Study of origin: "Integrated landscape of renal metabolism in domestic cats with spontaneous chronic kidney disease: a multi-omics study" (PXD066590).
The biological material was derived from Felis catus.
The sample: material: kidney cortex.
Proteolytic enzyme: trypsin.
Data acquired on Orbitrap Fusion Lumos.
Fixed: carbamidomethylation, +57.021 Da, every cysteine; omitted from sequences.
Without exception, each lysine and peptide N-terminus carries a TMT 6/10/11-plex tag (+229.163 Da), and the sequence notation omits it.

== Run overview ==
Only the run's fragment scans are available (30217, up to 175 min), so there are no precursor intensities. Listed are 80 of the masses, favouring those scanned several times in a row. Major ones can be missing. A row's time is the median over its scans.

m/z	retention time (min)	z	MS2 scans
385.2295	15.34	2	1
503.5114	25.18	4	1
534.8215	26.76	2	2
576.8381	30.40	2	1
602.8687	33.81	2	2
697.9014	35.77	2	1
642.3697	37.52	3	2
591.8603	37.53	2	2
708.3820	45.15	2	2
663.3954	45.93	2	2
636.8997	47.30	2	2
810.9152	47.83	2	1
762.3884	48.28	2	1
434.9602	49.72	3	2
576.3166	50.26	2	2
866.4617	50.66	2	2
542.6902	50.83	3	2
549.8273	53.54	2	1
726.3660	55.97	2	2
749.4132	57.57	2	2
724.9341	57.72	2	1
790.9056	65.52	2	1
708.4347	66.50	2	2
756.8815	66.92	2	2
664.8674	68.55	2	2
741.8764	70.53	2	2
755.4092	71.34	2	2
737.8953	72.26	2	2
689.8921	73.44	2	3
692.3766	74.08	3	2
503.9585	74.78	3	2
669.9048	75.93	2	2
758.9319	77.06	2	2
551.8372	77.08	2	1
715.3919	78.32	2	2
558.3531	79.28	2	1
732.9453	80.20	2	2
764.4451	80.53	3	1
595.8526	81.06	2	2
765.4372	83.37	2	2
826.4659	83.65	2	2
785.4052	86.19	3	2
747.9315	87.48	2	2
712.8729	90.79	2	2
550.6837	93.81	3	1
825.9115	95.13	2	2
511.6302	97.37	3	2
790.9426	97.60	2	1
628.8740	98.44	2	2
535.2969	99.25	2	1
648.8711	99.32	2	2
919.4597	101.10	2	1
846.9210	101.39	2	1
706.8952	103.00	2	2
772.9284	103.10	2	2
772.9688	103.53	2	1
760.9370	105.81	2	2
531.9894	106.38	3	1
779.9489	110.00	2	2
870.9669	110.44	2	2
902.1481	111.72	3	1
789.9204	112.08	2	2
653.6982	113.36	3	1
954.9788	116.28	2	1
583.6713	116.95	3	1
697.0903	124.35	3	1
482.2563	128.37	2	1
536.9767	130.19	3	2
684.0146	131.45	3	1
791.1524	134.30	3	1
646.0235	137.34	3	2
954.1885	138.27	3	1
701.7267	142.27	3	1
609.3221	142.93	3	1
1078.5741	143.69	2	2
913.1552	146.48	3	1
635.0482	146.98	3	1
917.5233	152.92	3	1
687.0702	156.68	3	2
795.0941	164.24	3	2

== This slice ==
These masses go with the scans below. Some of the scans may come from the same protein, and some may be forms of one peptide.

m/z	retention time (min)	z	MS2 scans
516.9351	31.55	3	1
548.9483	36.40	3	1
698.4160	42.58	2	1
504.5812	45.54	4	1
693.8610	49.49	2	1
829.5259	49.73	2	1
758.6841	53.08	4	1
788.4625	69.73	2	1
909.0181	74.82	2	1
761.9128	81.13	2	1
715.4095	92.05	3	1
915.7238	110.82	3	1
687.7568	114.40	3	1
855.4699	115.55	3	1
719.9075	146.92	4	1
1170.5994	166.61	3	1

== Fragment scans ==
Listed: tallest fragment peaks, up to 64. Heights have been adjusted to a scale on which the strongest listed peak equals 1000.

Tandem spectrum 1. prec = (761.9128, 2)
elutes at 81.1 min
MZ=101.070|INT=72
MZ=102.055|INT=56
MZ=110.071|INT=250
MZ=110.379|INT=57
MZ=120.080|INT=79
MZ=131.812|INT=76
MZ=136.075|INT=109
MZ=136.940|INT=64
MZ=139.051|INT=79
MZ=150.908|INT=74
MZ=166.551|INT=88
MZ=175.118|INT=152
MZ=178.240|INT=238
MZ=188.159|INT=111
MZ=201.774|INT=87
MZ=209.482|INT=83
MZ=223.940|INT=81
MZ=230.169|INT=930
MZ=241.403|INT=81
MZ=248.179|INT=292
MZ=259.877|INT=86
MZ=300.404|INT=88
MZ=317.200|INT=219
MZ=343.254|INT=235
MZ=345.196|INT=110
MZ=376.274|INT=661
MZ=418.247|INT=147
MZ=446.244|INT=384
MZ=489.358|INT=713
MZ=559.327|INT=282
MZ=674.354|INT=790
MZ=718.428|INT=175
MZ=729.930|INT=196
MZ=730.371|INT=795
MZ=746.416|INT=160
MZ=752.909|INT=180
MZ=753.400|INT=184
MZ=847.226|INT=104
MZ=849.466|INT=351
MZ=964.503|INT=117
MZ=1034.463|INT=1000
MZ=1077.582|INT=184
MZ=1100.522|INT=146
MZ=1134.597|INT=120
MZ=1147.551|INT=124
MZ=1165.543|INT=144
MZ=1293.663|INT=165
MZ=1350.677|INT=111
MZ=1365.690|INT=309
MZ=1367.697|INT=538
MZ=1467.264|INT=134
Best match: SEIDMNDIK
Estimated confidence: confident
Peaks accounted for:
mz,ion
102.055,Imm-E
230.169,cleaved tag
317.200,b1
376.274,y1
418.247,a2
446.244,b2
489.358,y2
559.327,b3
674.354,b4
718.428,y4
752.909,precursor-H2O^2
753.400,precursor-NH3^2
849.466,y5
964.503,y6
1034.463,b7
1077.582,y7
1147.551,b8

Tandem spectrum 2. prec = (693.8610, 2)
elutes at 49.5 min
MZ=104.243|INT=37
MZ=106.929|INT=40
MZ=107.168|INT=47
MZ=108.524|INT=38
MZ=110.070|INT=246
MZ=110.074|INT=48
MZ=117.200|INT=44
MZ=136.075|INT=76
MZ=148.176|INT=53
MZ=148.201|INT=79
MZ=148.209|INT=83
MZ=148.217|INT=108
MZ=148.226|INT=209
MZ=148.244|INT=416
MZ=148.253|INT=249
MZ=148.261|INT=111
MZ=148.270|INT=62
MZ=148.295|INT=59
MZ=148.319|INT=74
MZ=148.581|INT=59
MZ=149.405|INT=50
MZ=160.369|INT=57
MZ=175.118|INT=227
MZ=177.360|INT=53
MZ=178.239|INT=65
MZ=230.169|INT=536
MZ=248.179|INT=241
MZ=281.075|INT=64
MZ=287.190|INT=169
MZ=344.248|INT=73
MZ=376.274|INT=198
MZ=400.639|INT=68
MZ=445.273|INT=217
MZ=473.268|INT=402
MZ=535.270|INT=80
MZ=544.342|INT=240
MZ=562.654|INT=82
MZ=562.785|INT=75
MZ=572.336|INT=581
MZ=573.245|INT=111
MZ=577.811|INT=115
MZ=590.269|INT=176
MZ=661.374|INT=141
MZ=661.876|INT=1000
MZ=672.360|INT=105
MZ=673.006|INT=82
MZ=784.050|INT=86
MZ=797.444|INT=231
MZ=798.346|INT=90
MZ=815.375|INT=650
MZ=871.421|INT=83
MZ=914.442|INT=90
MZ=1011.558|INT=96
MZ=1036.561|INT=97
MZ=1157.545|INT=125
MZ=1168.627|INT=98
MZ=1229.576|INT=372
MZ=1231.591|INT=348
Best match: GWVPQPGCTR
Estimated confidence: confident
Peaks accounted for:
mz,ion
175.118,y1
230.169,cleaved tag
287.190,b1
445.273,a2
473.268,b2
544.342,a3
572.336,b3
573.245,y5-NH3
590.269,y5
797.444,b5
798.346,y7-NH3
815.375,y7
914.442,y8

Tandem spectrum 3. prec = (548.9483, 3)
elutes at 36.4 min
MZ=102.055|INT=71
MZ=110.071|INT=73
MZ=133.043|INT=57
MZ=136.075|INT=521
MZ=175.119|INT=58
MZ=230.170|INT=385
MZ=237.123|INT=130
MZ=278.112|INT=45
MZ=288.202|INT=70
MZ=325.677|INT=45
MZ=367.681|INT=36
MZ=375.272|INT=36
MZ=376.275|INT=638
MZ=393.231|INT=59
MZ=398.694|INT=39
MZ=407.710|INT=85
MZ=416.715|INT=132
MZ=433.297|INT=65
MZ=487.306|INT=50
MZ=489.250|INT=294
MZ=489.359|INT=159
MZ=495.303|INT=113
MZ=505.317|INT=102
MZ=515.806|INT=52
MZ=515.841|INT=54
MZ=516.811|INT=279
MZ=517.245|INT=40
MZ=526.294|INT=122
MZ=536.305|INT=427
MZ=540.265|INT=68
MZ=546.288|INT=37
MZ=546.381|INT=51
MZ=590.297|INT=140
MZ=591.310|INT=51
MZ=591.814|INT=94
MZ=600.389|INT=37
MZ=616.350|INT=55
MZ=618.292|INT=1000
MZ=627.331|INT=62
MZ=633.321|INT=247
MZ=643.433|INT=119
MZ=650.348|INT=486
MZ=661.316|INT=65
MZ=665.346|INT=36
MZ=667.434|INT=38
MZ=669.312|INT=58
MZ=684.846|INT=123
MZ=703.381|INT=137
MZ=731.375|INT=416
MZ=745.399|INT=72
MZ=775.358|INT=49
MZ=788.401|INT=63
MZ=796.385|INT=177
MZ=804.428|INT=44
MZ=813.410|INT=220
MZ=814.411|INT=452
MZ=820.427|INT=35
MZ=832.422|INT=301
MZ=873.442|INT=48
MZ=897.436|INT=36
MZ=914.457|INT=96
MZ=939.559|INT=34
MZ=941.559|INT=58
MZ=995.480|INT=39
Best match: SGDEITYNCK
Estimated confidence: confident
Peaks accounted for:
mz,ion
102.055,Imm-E
133.043,Imm-C(cam)
136.075,Imm-Y
230.170,cleaved tag
278.112,internal YN
325.677,y3^2
376.275,y1
398.694,y4-NH3^2
489.250,b3
536.305,y2
590.297,a4
618.292,b4
633.321,y3-NH3
650.348,y3
703.381,a5
731.375,b5
796.385,y4-NH3
804.428,a6
813.410,y4
814.411,b6-H2O
832.422,b6
897.436,y5-NH3
914.457,y5
995.480,b7

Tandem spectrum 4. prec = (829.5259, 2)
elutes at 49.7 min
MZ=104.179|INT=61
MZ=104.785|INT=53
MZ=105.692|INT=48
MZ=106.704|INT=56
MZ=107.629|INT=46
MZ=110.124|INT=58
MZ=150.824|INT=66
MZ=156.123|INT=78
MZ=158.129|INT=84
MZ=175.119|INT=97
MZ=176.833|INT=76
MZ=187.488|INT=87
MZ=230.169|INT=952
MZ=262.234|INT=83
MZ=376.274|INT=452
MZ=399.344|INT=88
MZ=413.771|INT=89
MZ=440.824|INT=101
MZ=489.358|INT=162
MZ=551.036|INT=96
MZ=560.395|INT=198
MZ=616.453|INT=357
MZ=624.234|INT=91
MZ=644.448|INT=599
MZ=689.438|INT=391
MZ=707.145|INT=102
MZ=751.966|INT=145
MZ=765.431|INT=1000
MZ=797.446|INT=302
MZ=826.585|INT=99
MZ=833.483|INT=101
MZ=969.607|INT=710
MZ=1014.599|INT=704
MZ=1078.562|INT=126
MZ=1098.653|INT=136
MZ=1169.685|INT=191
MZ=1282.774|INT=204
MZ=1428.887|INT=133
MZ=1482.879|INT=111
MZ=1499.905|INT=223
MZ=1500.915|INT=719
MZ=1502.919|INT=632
Best match: GKPLDEALK
Estimated confidence: confident
Peaks accounted for:
mz,ion
230.169,cleaved tag
376.274,y1
489.358,y2
560.395,y3
616.453,a2
644.448,b2
689.438,y4
969.607,b5
1014.599,y7
1098.653,b6
1169.685,b7
1282.774,b8

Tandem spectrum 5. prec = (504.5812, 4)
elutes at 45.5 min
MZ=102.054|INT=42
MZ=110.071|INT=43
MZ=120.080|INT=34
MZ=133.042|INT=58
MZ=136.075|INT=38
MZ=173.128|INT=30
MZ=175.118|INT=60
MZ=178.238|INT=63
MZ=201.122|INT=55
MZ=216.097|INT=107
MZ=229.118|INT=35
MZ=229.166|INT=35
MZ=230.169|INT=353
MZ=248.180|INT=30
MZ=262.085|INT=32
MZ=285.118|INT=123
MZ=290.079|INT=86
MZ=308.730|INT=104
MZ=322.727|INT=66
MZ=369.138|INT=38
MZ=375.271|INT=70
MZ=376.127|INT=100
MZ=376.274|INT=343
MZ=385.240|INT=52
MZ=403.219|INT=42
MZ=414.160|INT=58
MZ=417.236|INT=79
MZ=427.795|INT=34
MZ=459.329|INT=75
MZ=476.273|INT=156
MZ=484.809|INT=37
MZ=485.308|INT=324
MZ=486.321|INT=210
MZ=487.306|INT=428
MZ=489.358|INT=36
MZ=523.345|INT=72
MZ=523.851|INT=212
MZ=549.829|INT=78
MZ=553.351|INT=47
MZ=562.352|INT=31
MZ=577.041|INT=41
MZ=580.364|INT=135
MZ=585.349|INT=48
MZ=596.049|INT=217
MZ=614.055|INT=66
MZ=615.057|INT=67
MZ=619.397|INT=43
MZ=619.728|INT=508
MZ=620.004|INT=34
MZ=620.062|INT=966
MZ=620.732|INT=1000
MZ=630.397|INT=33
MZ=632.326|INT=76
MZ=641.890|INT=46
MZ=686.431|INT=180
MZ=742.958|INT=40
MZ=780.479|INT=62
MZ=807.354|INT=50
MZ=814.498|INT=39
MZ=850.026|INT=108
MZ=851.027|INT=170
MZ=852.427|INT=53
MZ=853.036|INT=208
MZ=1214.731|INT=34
Best match: GKPLDEALKK
Estimated confidence: confident
Peaks accounted for:
mz,ion
102.054,Imm-E
230.169,cleaved tag
322.727,b2^2
376.274,y1
427.795,b4^2
459.329,y4^2
485.308,b5^2
523.851,y5^2
549.829,b6^2
577.041,y9^3
585.349,b7^2
641.890,b8^2
686.431,y8^2

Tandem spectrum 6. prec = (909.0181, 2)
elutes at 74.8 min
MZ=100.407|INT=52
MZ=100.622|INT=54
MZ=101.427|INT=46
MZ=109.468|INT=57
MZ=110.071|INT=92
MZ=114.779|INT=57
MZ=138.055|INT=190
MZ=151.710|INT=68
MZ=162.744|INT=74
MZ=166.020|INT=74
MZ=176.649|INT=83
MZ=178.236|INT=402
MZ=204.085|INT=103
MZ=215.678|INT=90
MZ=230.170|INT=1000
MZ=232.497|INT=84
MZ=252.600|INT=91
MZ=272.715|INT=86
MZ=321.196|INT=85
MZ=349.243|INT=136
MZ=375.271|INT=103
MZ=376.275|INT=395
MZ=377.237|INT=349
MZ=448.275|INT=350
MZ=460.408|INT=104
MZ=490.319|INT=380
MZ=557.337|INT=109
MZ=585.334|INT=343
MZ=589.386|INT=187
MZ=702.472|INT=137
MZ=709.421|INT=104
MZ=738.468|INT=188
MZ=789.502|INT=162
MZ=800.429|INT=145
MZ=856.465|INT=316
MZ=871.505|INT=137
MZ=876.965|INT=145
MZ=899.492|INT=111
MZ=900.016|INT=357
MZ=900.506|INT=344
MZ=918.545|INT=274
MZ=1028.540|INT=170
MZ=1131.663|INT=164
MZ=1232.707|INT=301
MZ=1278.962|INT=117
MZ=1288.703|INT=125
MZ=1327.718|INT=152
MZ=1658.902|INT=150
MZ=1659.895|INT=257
Best match: FAHTNVESLVNK
Estimated confidence: confident
Peaks accounted for:
mz,ion
110.071,Imm-H
230.170,cleaved tag
349.243,a1
376.275,y1
377.237,b1
448.275,b2
490.319,y2
557.337,a3
585.334,b3
589.386,y3
702.472,y4
789.502,y5
800.429,b5
899.492,b6
900.016,precursor-H2O^2
900.506,precursor-NH3^2
918.545,y6
1028.540,b7
1131.663,y8
1232.707,y9
1327.718,b10

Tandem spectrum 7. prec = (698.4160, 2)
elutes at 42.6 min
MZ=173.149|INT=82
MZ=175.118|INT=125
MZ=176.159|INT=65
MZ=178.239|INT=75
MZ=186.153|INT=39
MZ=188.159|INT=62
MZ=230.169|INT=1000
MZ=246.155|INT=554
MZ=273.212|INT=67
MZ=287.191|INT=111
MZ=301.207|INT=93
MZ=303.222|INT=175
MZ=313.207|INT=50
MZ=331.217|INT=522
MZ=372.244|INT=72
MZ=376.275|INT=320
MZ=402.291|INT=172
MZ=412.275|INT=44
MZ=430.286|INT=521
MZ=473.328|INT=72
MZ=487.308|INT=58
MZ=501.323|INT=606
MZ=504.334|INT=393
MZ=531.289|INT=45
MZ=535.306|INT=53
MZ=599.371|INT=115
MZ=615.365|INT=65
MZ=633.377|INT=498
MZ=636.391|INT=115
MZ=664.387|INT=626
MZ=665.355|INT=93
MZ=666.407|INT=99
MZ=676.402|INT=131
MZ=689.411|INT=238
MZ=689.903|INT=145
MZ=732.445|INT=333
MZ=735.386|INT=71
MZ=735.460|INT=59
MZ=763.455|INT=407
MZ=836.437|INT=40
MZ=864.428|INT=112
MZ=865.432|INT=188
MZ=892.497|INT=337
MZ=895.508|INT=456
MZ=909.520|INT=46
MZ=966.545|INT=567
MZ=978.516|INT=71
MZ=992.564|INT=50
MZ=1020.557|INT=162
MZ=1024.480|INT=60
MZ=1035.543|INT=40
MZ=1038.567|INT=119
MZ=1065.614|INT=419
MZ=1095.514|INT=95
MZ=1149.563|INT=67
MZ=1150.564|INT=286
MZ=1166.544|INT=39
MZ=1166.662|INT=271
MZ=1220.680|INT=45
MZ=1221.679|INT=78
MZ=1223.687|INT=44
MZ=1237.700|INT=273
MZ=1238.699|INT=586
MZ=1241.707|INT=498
Best match: TVAYVEQK
Estimated confidence: confident
Peaks accounted for:
mz,ion
230.169,cleaved tag
303.222,a1
331.217,b1
376.275,y1
402.291,a2
412.275,b2-H2O
430.286,b2
473.328,a3
487.308,y2-NH3
501.323,b3
504.334,y2
615.365,y3-H2O
633.377,y3
636.391,a4
664.387,b4
689.411,precursor-H2O^2
689.903,precursor-NH3^2
732.445,y4
735.460,a5
763.455,b5
892.497,b6
895.508,y5
966.545,y6
992.564,a7
1020.557,b7
1065.614,y7
Looks chimeric with: AAYEAELGDAR [z=2] - y1 175.118, y2 246.155, b2 372.244, y5 531.289, b3 535.306, b5 735.386, b6 864.428, b9 1149.563

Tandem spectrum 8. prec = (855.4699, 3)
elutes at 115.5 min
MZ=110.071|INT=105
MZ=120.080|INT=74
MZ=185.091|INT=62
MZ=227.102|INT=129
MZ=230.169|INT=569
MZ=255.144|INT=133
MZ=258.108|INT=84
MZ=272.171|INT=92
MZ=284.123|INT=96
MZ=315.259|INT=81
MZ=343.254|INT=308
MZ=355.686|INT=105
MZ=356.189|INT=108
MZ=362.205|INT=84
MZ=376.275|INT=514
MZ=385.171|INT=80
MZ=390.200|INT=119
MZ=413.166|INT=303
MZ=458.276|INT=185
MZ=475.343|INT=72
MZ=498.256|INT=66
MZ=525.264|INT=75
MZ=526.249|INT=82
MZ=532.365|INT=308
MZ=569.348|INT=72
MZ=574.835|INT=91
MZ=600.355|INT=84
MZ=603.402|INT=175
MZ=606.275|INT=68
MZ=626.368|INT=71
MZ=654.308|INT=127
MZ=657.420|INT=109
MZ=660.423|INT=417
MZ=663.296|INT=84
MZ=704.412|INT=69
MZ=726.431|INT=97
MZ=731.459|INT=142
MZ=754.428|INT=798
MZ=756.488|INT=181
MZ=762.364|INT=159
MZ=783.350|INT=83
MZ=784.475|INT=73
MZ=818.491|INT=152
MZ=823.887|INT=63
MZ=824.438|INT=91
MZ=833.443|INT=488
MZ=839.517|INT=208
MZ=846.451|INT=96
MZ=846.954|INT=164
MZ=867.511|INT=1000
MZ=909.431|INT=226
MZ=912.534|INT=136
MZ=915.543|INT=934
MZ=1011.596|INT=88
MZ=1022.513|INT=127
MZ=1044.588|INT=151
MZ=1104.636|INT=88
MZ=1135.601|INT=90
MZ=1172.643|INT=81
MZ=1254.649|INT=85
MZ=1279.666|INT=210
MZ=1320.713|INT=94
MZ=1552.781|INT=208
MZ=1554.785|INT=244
Best match: LPEGQIPEGELQEPSAGAGVK
Estimated confidence: confident
Peaks accounted for:
mz,ion
185.091,internal PS
227.102,internal PE
230.169,cleaved tag
258.108,internal QE
284.123,internal PEG
315.259,a1
343.254,b1
376.275,y1
385.171,internal EPSA
413.166,internal PEGE
458.276,y8^2
475.343,y2
525.264,internal PEGQI
526.249,internal PEGEL
532.365,y3
569.348,b3
603.402,y4
626.368,b4
654.308,internal PEGELQ
660.423,y5
726.431,a5
731.459,y6
754.428,b5
818.491,y7
839.517,a6
867.511,b6
915.543,y8
1044.588,y9
1172.643,y10
1279.666,b10

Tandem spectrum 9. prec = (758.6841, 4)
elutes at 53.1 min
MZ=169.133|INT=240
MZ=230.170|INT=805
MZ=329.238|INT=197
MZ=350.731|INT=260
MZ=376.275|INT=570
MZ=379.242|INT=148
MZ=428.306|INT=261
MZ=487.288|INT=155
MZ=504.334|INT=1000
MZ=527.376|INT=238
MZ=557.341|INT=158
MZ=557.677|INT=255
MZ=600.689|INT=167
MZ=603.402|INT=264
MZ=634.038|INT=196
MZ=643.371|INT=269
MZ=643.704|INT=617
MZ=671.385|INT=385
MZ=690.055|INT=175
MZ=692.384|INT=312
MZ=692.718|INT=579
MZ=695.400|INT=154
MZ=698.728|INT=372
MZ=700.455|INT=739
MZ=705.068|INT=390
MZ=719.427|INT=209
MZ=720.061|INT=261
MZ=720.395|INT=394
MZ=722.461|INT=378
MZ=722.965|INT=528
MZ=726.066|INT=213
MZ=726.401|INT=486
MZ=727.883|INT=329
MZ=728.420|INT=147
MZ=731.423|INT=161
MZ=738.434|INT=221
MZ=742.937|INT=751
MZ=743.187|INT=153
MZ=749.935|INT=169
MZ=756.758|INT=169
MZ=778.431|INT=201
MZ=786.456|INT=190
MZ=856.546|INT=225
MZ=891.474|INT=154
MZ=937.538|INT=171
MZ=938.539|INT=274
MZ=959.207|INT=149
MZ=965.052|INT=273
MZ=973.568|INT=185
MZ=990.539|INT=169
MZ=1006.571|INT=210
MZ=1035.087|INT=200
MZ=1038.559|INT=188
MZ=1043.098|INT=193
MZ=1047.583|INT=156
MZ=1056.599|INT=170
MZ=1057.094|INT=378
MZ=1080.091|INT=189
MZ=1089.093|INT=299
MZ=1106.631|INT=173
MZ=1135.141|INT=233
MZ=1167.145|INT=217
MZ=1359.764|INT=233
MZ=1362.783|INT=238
Best match: KEAGELKPEEEM[Oxidation]TVGPVQK
Estimated confidence: confident
Peaks accounted for:
mz,ion
230.170,cleaved tag
350.731,y4^2
376.275,y1
379.242,y5^2
487.288,b5^2
504.334,y2
557.341,b9^3
557.677,b9^3 isotope
603.402,y3
643.371,b11^3
643.704,b11^3 isotope
692.384,b12^3
692.718,b12^3 isotope
700.455,y4
722.461,b7^2
722.965,b7^2 isotope
726.066,b13^3
726.401,b13^3 isotope
856.546,y6
973.568,b5
Looks chimeric with: VVVVGDQSAGK [z=2] - b2 428.306, b3 527.376, y5 719.427, y7 891.474, y8 990.539

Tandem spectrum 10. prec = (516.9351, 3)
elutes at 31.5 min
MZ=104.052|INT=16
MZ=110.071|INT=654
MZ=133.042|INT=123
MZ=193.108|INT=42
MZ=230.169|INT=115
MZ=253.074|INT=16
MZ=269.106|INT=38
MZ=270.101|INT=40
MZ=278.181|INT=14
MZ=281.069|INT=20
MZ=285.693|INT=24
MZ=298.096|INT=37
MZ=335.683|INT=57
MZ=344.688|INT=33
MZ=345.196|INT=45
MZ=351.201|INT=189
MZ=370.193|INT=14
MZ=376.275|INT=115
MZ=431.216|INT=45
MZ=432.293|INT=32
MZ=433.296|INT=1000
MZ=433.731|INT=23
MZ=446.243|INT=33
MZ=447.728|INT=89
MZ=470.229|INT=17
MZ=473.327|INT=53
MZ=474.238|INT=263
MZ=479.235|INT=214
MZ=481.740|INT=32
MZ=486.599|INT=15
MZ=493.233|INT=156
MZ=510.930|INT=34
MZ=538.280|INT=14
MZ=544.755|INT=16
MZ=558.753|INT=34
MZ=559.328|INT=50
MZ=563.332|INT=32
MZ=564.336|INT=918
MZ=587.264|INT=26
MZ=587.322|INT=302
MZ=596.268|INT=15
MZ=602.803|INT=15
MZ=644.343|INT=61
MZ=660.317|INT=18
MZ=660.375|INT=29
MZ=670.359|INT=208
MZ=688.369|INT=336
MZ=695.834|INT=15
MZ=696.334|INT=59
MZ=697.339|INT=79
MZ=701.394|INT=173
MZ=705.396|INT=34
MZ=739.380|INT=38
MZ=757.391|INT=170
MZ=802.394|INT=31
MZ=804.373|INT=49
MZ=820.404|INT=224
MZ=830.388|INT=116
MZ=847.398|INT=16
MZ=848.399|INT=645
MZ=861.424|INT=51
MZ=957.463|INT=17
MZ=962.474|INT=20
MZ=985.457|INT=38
Best match: DEITCHMGK
Estimated confidence: confident
Peaks accounted for:
mz,ion
104.052,Imm-M
110.071,Imm-H
133.042,Imm-C(cam)
230.169,cleaved tag
269.106,internal HM
270.101,internal CH-CO
298.096,internal CH
345.196,b1
351.201,y4^2
376.275,y1
431.216,y5^2
433.296,y2
446.243,a2
474.238,b2
481.740,y6^2
493.233,b6^2
510.930,precursor-H2O^3
538.280,y7^2
558.753,b7^2
559.328,a3
564.336,y3
587.264,b8^2
587.322,b3
602.803,y8^2
660.375,a4
670.359,b4-H2O
688.369,b4
701.394,y4
820.404,a5
830.388,b5-H2O
848.399,b5
861.424,y5
957.463,a6
962.474,y6
985.457,b6

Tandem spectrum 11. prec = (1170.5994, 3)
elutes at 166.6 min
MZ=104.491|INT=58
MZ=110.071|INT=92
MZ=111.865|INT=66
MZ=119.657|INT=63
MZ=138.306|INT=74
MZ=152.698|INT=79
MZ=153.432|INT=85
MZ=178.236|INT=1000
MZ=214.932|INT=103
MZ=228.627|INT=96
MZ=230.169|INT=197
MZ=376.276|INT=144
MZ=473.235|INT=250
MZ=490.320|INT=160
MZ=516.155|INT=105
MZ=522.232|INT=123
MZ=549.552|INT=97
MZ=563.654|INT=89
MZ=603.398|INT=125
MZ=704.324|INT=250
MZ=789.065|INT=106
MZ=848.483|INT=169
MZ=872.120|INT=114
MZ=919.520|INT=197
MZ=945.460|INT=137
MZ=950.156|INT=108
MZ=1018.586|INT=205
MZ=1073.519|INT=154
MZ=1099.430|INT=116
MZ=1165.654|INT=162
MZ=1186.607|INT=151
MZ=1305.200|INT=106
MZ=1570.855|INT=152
Best match: ACQDLGAQLLSLASYEEEHFVANMLNK
Estimated confidence: fairly confident
Peaks accounted for:
mz,ion
110.071,Imm-H
230.169,cleaved tag
376.276,y1
490.320,y2
603.398,y3
704.324,b4
848.483,y5
919.520,y6
945.460,b7
1018.586,y7
1073.519,b8
1165.654,y8
1186.607,b9
1570.855,b13

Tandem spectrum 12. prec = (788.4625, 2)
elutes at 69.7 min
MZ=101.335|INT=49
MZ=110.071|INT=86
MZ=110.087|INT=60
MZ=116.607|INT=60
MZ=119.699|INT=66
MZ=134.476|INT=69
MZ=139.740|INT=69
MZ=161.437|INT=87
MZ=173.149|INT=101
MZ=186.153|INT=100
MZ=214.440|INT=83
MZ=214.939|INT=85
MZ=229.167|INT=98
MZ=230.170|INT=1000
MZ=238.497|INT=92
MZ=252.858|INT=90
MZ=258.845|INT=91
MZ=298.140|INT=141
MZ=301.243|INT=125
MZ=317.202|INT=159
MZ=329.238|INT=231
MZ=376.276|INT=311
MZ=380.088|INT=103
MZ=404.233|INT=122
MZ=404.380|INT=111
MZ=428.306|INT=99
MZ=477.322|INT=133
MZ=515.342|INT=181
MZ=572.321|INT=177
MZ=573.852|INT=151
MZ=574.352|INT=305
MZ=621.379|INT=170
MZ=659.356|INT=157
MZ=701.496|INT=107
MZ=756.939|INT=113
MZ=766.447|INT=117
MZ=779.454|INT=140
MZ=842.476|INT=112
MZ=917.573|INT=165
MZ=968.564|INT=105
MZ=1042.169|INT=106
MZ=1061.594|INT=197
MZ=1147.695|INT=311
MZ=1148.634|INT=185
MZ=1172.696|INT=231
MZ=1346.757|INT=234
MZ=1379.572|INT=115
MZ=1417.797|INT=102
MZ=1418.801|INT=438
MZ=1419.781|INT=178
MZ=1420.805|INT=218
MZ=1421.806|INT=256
Best match: SSPASPVLMTK
Estimated confidence: confident
Peaks accounted for:
mz,ion
230.170,cleaved tag
317.202,b1
376.276,y1
404.233,b2
477.322,y2
572.321,b4
659.356,b5
779.454,precursor-H2O^2
917.573,y6
968.564,b8
1172.696,y9

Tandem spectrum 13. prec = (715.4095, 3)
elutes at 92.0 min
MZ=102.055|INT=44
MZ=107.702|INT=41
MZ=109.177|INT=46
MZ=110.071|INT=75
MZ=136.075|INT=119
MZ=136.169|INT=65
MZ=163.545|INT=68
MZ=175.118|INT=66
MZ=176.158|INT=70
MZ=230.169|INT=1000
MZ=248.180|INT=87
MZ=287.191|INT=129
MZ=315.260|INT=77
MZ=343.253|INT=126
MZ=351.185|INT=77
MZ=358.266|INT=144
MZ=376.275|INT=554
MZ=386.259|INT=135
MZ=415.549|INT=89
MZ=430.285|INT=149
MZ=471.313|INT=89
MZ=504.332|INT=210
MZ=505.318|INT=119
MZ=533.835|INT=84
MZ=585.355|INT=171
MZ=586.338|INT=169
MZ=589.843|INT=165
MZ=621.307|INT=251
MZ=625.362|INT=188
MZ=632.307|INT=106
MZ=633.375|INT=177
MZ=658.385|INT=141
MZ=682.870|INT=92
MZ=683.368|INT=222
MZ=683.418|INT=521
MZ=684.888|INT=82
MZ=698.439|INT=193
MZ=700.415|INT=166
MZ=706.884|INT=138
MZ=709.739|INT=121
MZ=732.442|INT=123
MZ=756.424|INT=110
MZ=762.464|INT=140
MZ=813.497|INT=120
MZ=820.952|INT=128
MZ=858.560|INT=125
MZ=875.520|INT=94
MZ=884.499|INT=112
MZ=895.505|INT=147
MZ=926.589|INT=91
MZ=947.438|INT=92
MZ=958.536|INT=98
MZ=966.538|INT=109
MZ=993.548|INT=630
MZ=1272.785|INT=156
Relative to scan 7, the neutral mass is about 748.39 Da heavier. Shared peaks include that scan's y1, y2, y3, y4, y5 and y6.
Best match: FEDKTVAYVEQK
Estimated confidence: confident
Peaks accounted for:
mz,ion
102.055,Imm-E
136.075,Imm-Y
230.169,cleaved tag
358.266,y1-H2O
376.275,y1
504.332,y2
589.843,b6^2
621.307,b3
625.362,b7^2
633.375,y3
709.739,precursor-NH3^3
732.442,y4
756.424,b9^2
762.464,y9^2
820.952,b10^2
884.499,y11^2
895.505,y5
966.538,y6

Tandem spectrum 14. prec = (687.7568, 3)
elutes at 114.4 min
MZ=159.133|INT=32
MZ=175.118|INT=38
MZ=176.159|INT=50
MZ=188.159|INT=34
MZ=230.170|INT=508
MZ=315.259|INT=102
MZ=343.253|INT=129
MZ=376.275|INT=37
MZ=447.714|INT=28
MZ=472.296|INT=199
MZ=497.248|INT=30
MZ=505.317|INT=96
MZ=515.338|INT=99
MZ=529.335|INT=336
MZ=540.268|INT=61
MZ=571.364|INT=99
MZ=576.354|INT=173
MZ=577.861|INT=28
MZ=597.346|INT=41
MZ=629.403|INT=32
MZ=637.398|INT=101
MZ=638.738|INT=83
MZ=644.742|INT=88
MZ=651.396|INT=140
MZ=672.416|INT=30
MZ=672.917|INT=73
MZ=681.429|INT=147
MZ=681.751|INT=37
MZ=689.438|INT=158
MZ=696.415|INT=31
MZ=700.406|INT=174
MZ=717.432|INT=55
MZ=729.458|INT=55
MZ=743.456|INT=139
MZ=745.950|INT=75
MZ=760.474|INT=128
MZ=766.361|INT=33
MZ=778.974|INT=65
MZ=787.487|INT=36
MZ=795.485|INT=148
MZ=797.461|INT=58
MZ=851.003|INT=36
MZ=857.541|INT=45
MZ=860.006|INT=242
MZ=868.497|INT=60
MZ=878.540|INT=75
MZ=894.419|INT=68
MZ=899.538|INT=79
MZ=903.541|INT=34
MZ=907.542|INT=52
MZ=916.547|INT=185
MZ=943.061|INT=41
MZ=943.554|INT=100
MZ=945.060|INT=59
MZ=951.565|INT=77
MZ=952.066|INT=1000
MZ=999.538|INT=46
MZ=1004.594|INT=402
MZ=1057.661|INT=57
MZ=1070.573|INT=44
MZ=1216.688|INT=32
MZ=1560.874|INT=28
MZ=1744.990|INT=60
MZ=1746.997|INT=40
Best match: IEVEKPFAIAKE
Estimated confidence: confident
Peaks accounted for:
mz,ion
230.170,cleaved tag
315.259,a1
343.253,b1
472.296,b2
505.317,y2
529.335,b5^2
571.364,b3
576.354,y3
577.861,b6^2
651.396,b7^2
672.416,y4-NH3
672.917,y8-NH3^2
681.429,y8^2
681.751,precursor-H2O^3
689.438,y4
700.406,b4
743.456,b9^2
745.950,y9^2
760.474,y5
778.974,b10^2
795.485,y10^2
851.003,y11-H2O^2
857.541,internal PFAIAK
860.006,y11^2
907.542,y6
1004.594,y7
1057.661,b5
Looks chimeric with: YMPEQVAM[Oxidation]ATVTALHR [z=3] - y1 175.118, y5 597.346, y6 696.415, y7 797.461, y8 868.497

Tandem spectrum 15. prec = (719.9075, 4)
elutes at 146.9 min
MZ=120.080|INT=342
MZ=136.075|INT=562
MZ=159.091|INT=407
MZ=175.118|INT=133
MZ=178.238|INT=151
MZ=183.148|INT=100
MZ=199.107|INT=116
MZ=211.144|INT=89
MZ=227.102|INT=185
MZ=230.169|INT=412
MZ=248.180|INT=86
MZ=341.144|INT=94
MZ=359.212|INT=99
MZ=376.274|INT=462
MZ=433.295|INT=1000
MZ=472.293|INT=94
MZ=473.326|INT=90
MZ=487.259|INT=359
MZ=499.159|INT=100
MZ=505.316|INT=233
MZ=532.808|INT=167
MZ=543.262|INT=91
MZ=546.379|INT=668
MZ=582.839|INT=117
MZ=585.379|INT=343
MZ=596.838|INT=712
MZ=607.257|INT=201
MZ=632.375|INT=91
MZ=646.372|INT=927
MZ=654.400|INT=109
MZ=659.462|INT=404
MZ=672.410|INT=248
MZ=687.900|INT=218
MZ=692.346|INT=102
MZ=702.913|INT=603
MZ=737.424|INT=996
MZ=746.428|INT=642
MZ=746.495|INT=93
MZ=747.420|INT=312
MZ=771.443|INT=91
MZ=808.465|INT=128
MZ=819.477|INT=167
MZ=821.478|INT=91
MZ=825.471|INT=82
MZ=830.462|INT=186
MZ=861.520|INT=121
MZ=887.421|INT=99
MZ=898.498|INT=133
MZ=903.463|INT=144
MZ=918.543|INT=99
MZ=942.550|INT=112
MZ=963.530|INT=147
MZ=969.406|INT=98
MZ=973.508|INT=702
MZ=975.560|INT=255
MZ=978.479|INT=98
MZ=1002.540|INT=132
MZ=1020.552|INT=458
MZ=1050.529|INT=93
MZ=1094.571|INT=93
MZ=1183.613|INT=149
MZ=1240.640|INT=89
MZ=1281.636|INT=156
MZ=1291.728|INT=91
Best match: KENAYQVISWLLPENQEK
Estimated confidence: confident
Peaks accounted for:
mz,ion
136.075,Imm-Y
159.091,Imm-W
183.148,internal LP-CO
199.107,internal PE-CO
211.144,internal LP
227.102,internal PE
230.169,cleaved tag
341.144,internal PEN
376.274,y1
487.259,y6^2
505.316,y2
532.808,b5^2
596.838,b6^2
646.372,b7^2
702.913,b8^2
737.424,b9-H2O^2
746.428,b9^2
747.420,y4
830.462,b10-H2O^2
898.498,y13-NH3^2
973.508,y6
1291.728,b7

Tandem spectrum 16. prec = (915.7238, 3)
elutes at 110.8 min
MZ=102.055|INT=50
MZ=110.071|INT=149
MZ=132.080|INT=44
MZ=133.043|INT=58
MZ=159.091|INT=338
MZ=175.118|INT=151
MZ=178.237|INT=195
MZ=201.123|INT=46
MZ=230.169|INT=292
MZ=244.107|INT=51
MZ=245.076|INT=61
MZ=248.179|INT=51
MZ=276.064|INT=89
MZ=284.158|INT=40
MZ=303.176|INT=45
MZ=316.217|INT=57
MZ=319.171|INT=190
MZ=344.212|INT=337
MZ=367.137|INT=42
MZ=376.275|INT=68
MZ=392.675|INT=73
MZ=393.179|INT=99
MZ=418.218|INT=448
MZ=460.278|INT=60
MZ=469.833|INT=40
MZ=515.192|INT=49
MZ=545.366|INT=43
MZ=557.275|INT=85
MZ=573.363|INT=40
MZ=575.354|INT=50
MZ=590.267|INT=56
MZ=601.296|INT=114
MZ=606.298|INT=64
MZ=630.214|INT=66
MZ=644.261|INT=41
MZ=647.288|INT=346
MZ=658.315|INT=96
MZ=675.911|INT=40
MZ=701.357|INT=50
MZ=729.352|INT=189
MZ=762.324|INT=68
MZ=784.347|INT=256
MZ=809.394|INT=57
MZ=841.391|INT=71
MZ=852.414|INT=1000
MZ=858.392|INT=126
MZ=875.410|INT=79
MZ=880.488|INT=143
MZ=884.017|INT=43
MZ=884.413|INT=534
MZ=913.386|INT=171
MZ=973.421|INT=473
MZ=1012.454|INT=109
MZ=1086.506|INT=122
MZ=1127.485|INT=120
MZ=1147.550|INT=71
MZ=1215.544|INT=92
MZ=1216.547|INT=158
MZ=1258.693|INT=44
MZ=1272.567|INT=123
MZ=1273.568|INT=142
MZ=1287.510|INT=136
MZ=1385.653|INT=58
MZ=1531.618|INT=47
Best match: NPCGAEDLEGWCDVEHGGDGWR
Estimated confidence: confident
Peaks accounted for:
mz,ion
102.055,Imm-E
110.071,Imm-H
133.043,Imm-C(cam)
159.091,Imm-W
175.118,y1
230.169,cleaved tag
244.107,internal GW
245.076,internal ED
276.064,internal CD
316.217,a1
344.212,b1
367.137,internal HGGD
392.675,y7^2
418.218,y3
515.192,internal PCGAE
590.267,y5
601.296,b3
630.214,internal PCGAED
644.261,y11^2
647.288,y6
658.315,b4
701.357,a5
729.352,b5
784.347,y7
858.392,b6
913.386,y8
973.421,b7
1012.454,y9
1086.506,b8
1127.485,y10
1215.544,b9
1272.567,b10
1273.568,b10 isotope
1287.510,y11

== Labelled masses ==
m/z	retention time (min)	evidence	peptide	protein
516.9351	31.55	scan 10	DEITCHMGK	CFH
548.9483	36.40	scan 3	SGDEITYNCK	CFH
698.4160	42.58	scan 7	TVAYVEQK	PDIA3
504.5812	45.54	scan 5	GKPLDEALKK	ANXA1
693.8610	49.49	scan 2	GWVPQPGCTR	CFH
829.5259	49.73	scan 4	GKPLDEALK	ANXA1
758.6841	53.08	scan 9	KEAGELKPEEEM[Oxidation]TVGPVQK	COPB1
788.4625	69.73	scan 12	SSPASPVLMTK	Solute carrier family 26 member 6 (A0ABI8ACV7)
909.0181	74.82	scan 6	FAHTNVESLVNK	PDIA3
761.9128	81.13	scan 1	SEIDMNDIK	ANXA1
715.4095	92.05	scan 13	FEDKTVAYVEQK	PDIA3
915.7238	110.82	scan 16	NPCGAEDLEGWCDVEHGGDGWR	FBXO2
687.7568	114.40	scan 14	IEVEKPFAIAKE	PPIB
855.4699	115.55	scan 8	LPEGQIPEGELQEPSAGAGVK	ALPK3
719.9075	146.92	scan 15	KENAYQVISWLLPENQEK	UGT3A2
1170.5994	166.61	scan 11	ACQDLGAQLLSLASYEEEHFVANMLNK	MRC2

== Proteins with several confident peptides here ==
- Scans 1, 4 and 5: 3 peptides of Annexin (ANXA1, A0ABI7YAP7). These scans cover residues 108-117 and 323-331 of its 364 residues.
- Scans 2, 3 and 10: 3 peptides of Sushi domain-containing protein (CFH, A0ABI7ZF47). These scans cover residues 286-295, 313-322 and 918-926 of its 1181 residues.
- Scans 6, 7 and 13: 3 peptides of Protein disulfide-isomerase (PDIA3, A0ABI8ACP4). These scans cover residues 184-195 and 215-226 of its 505 residues.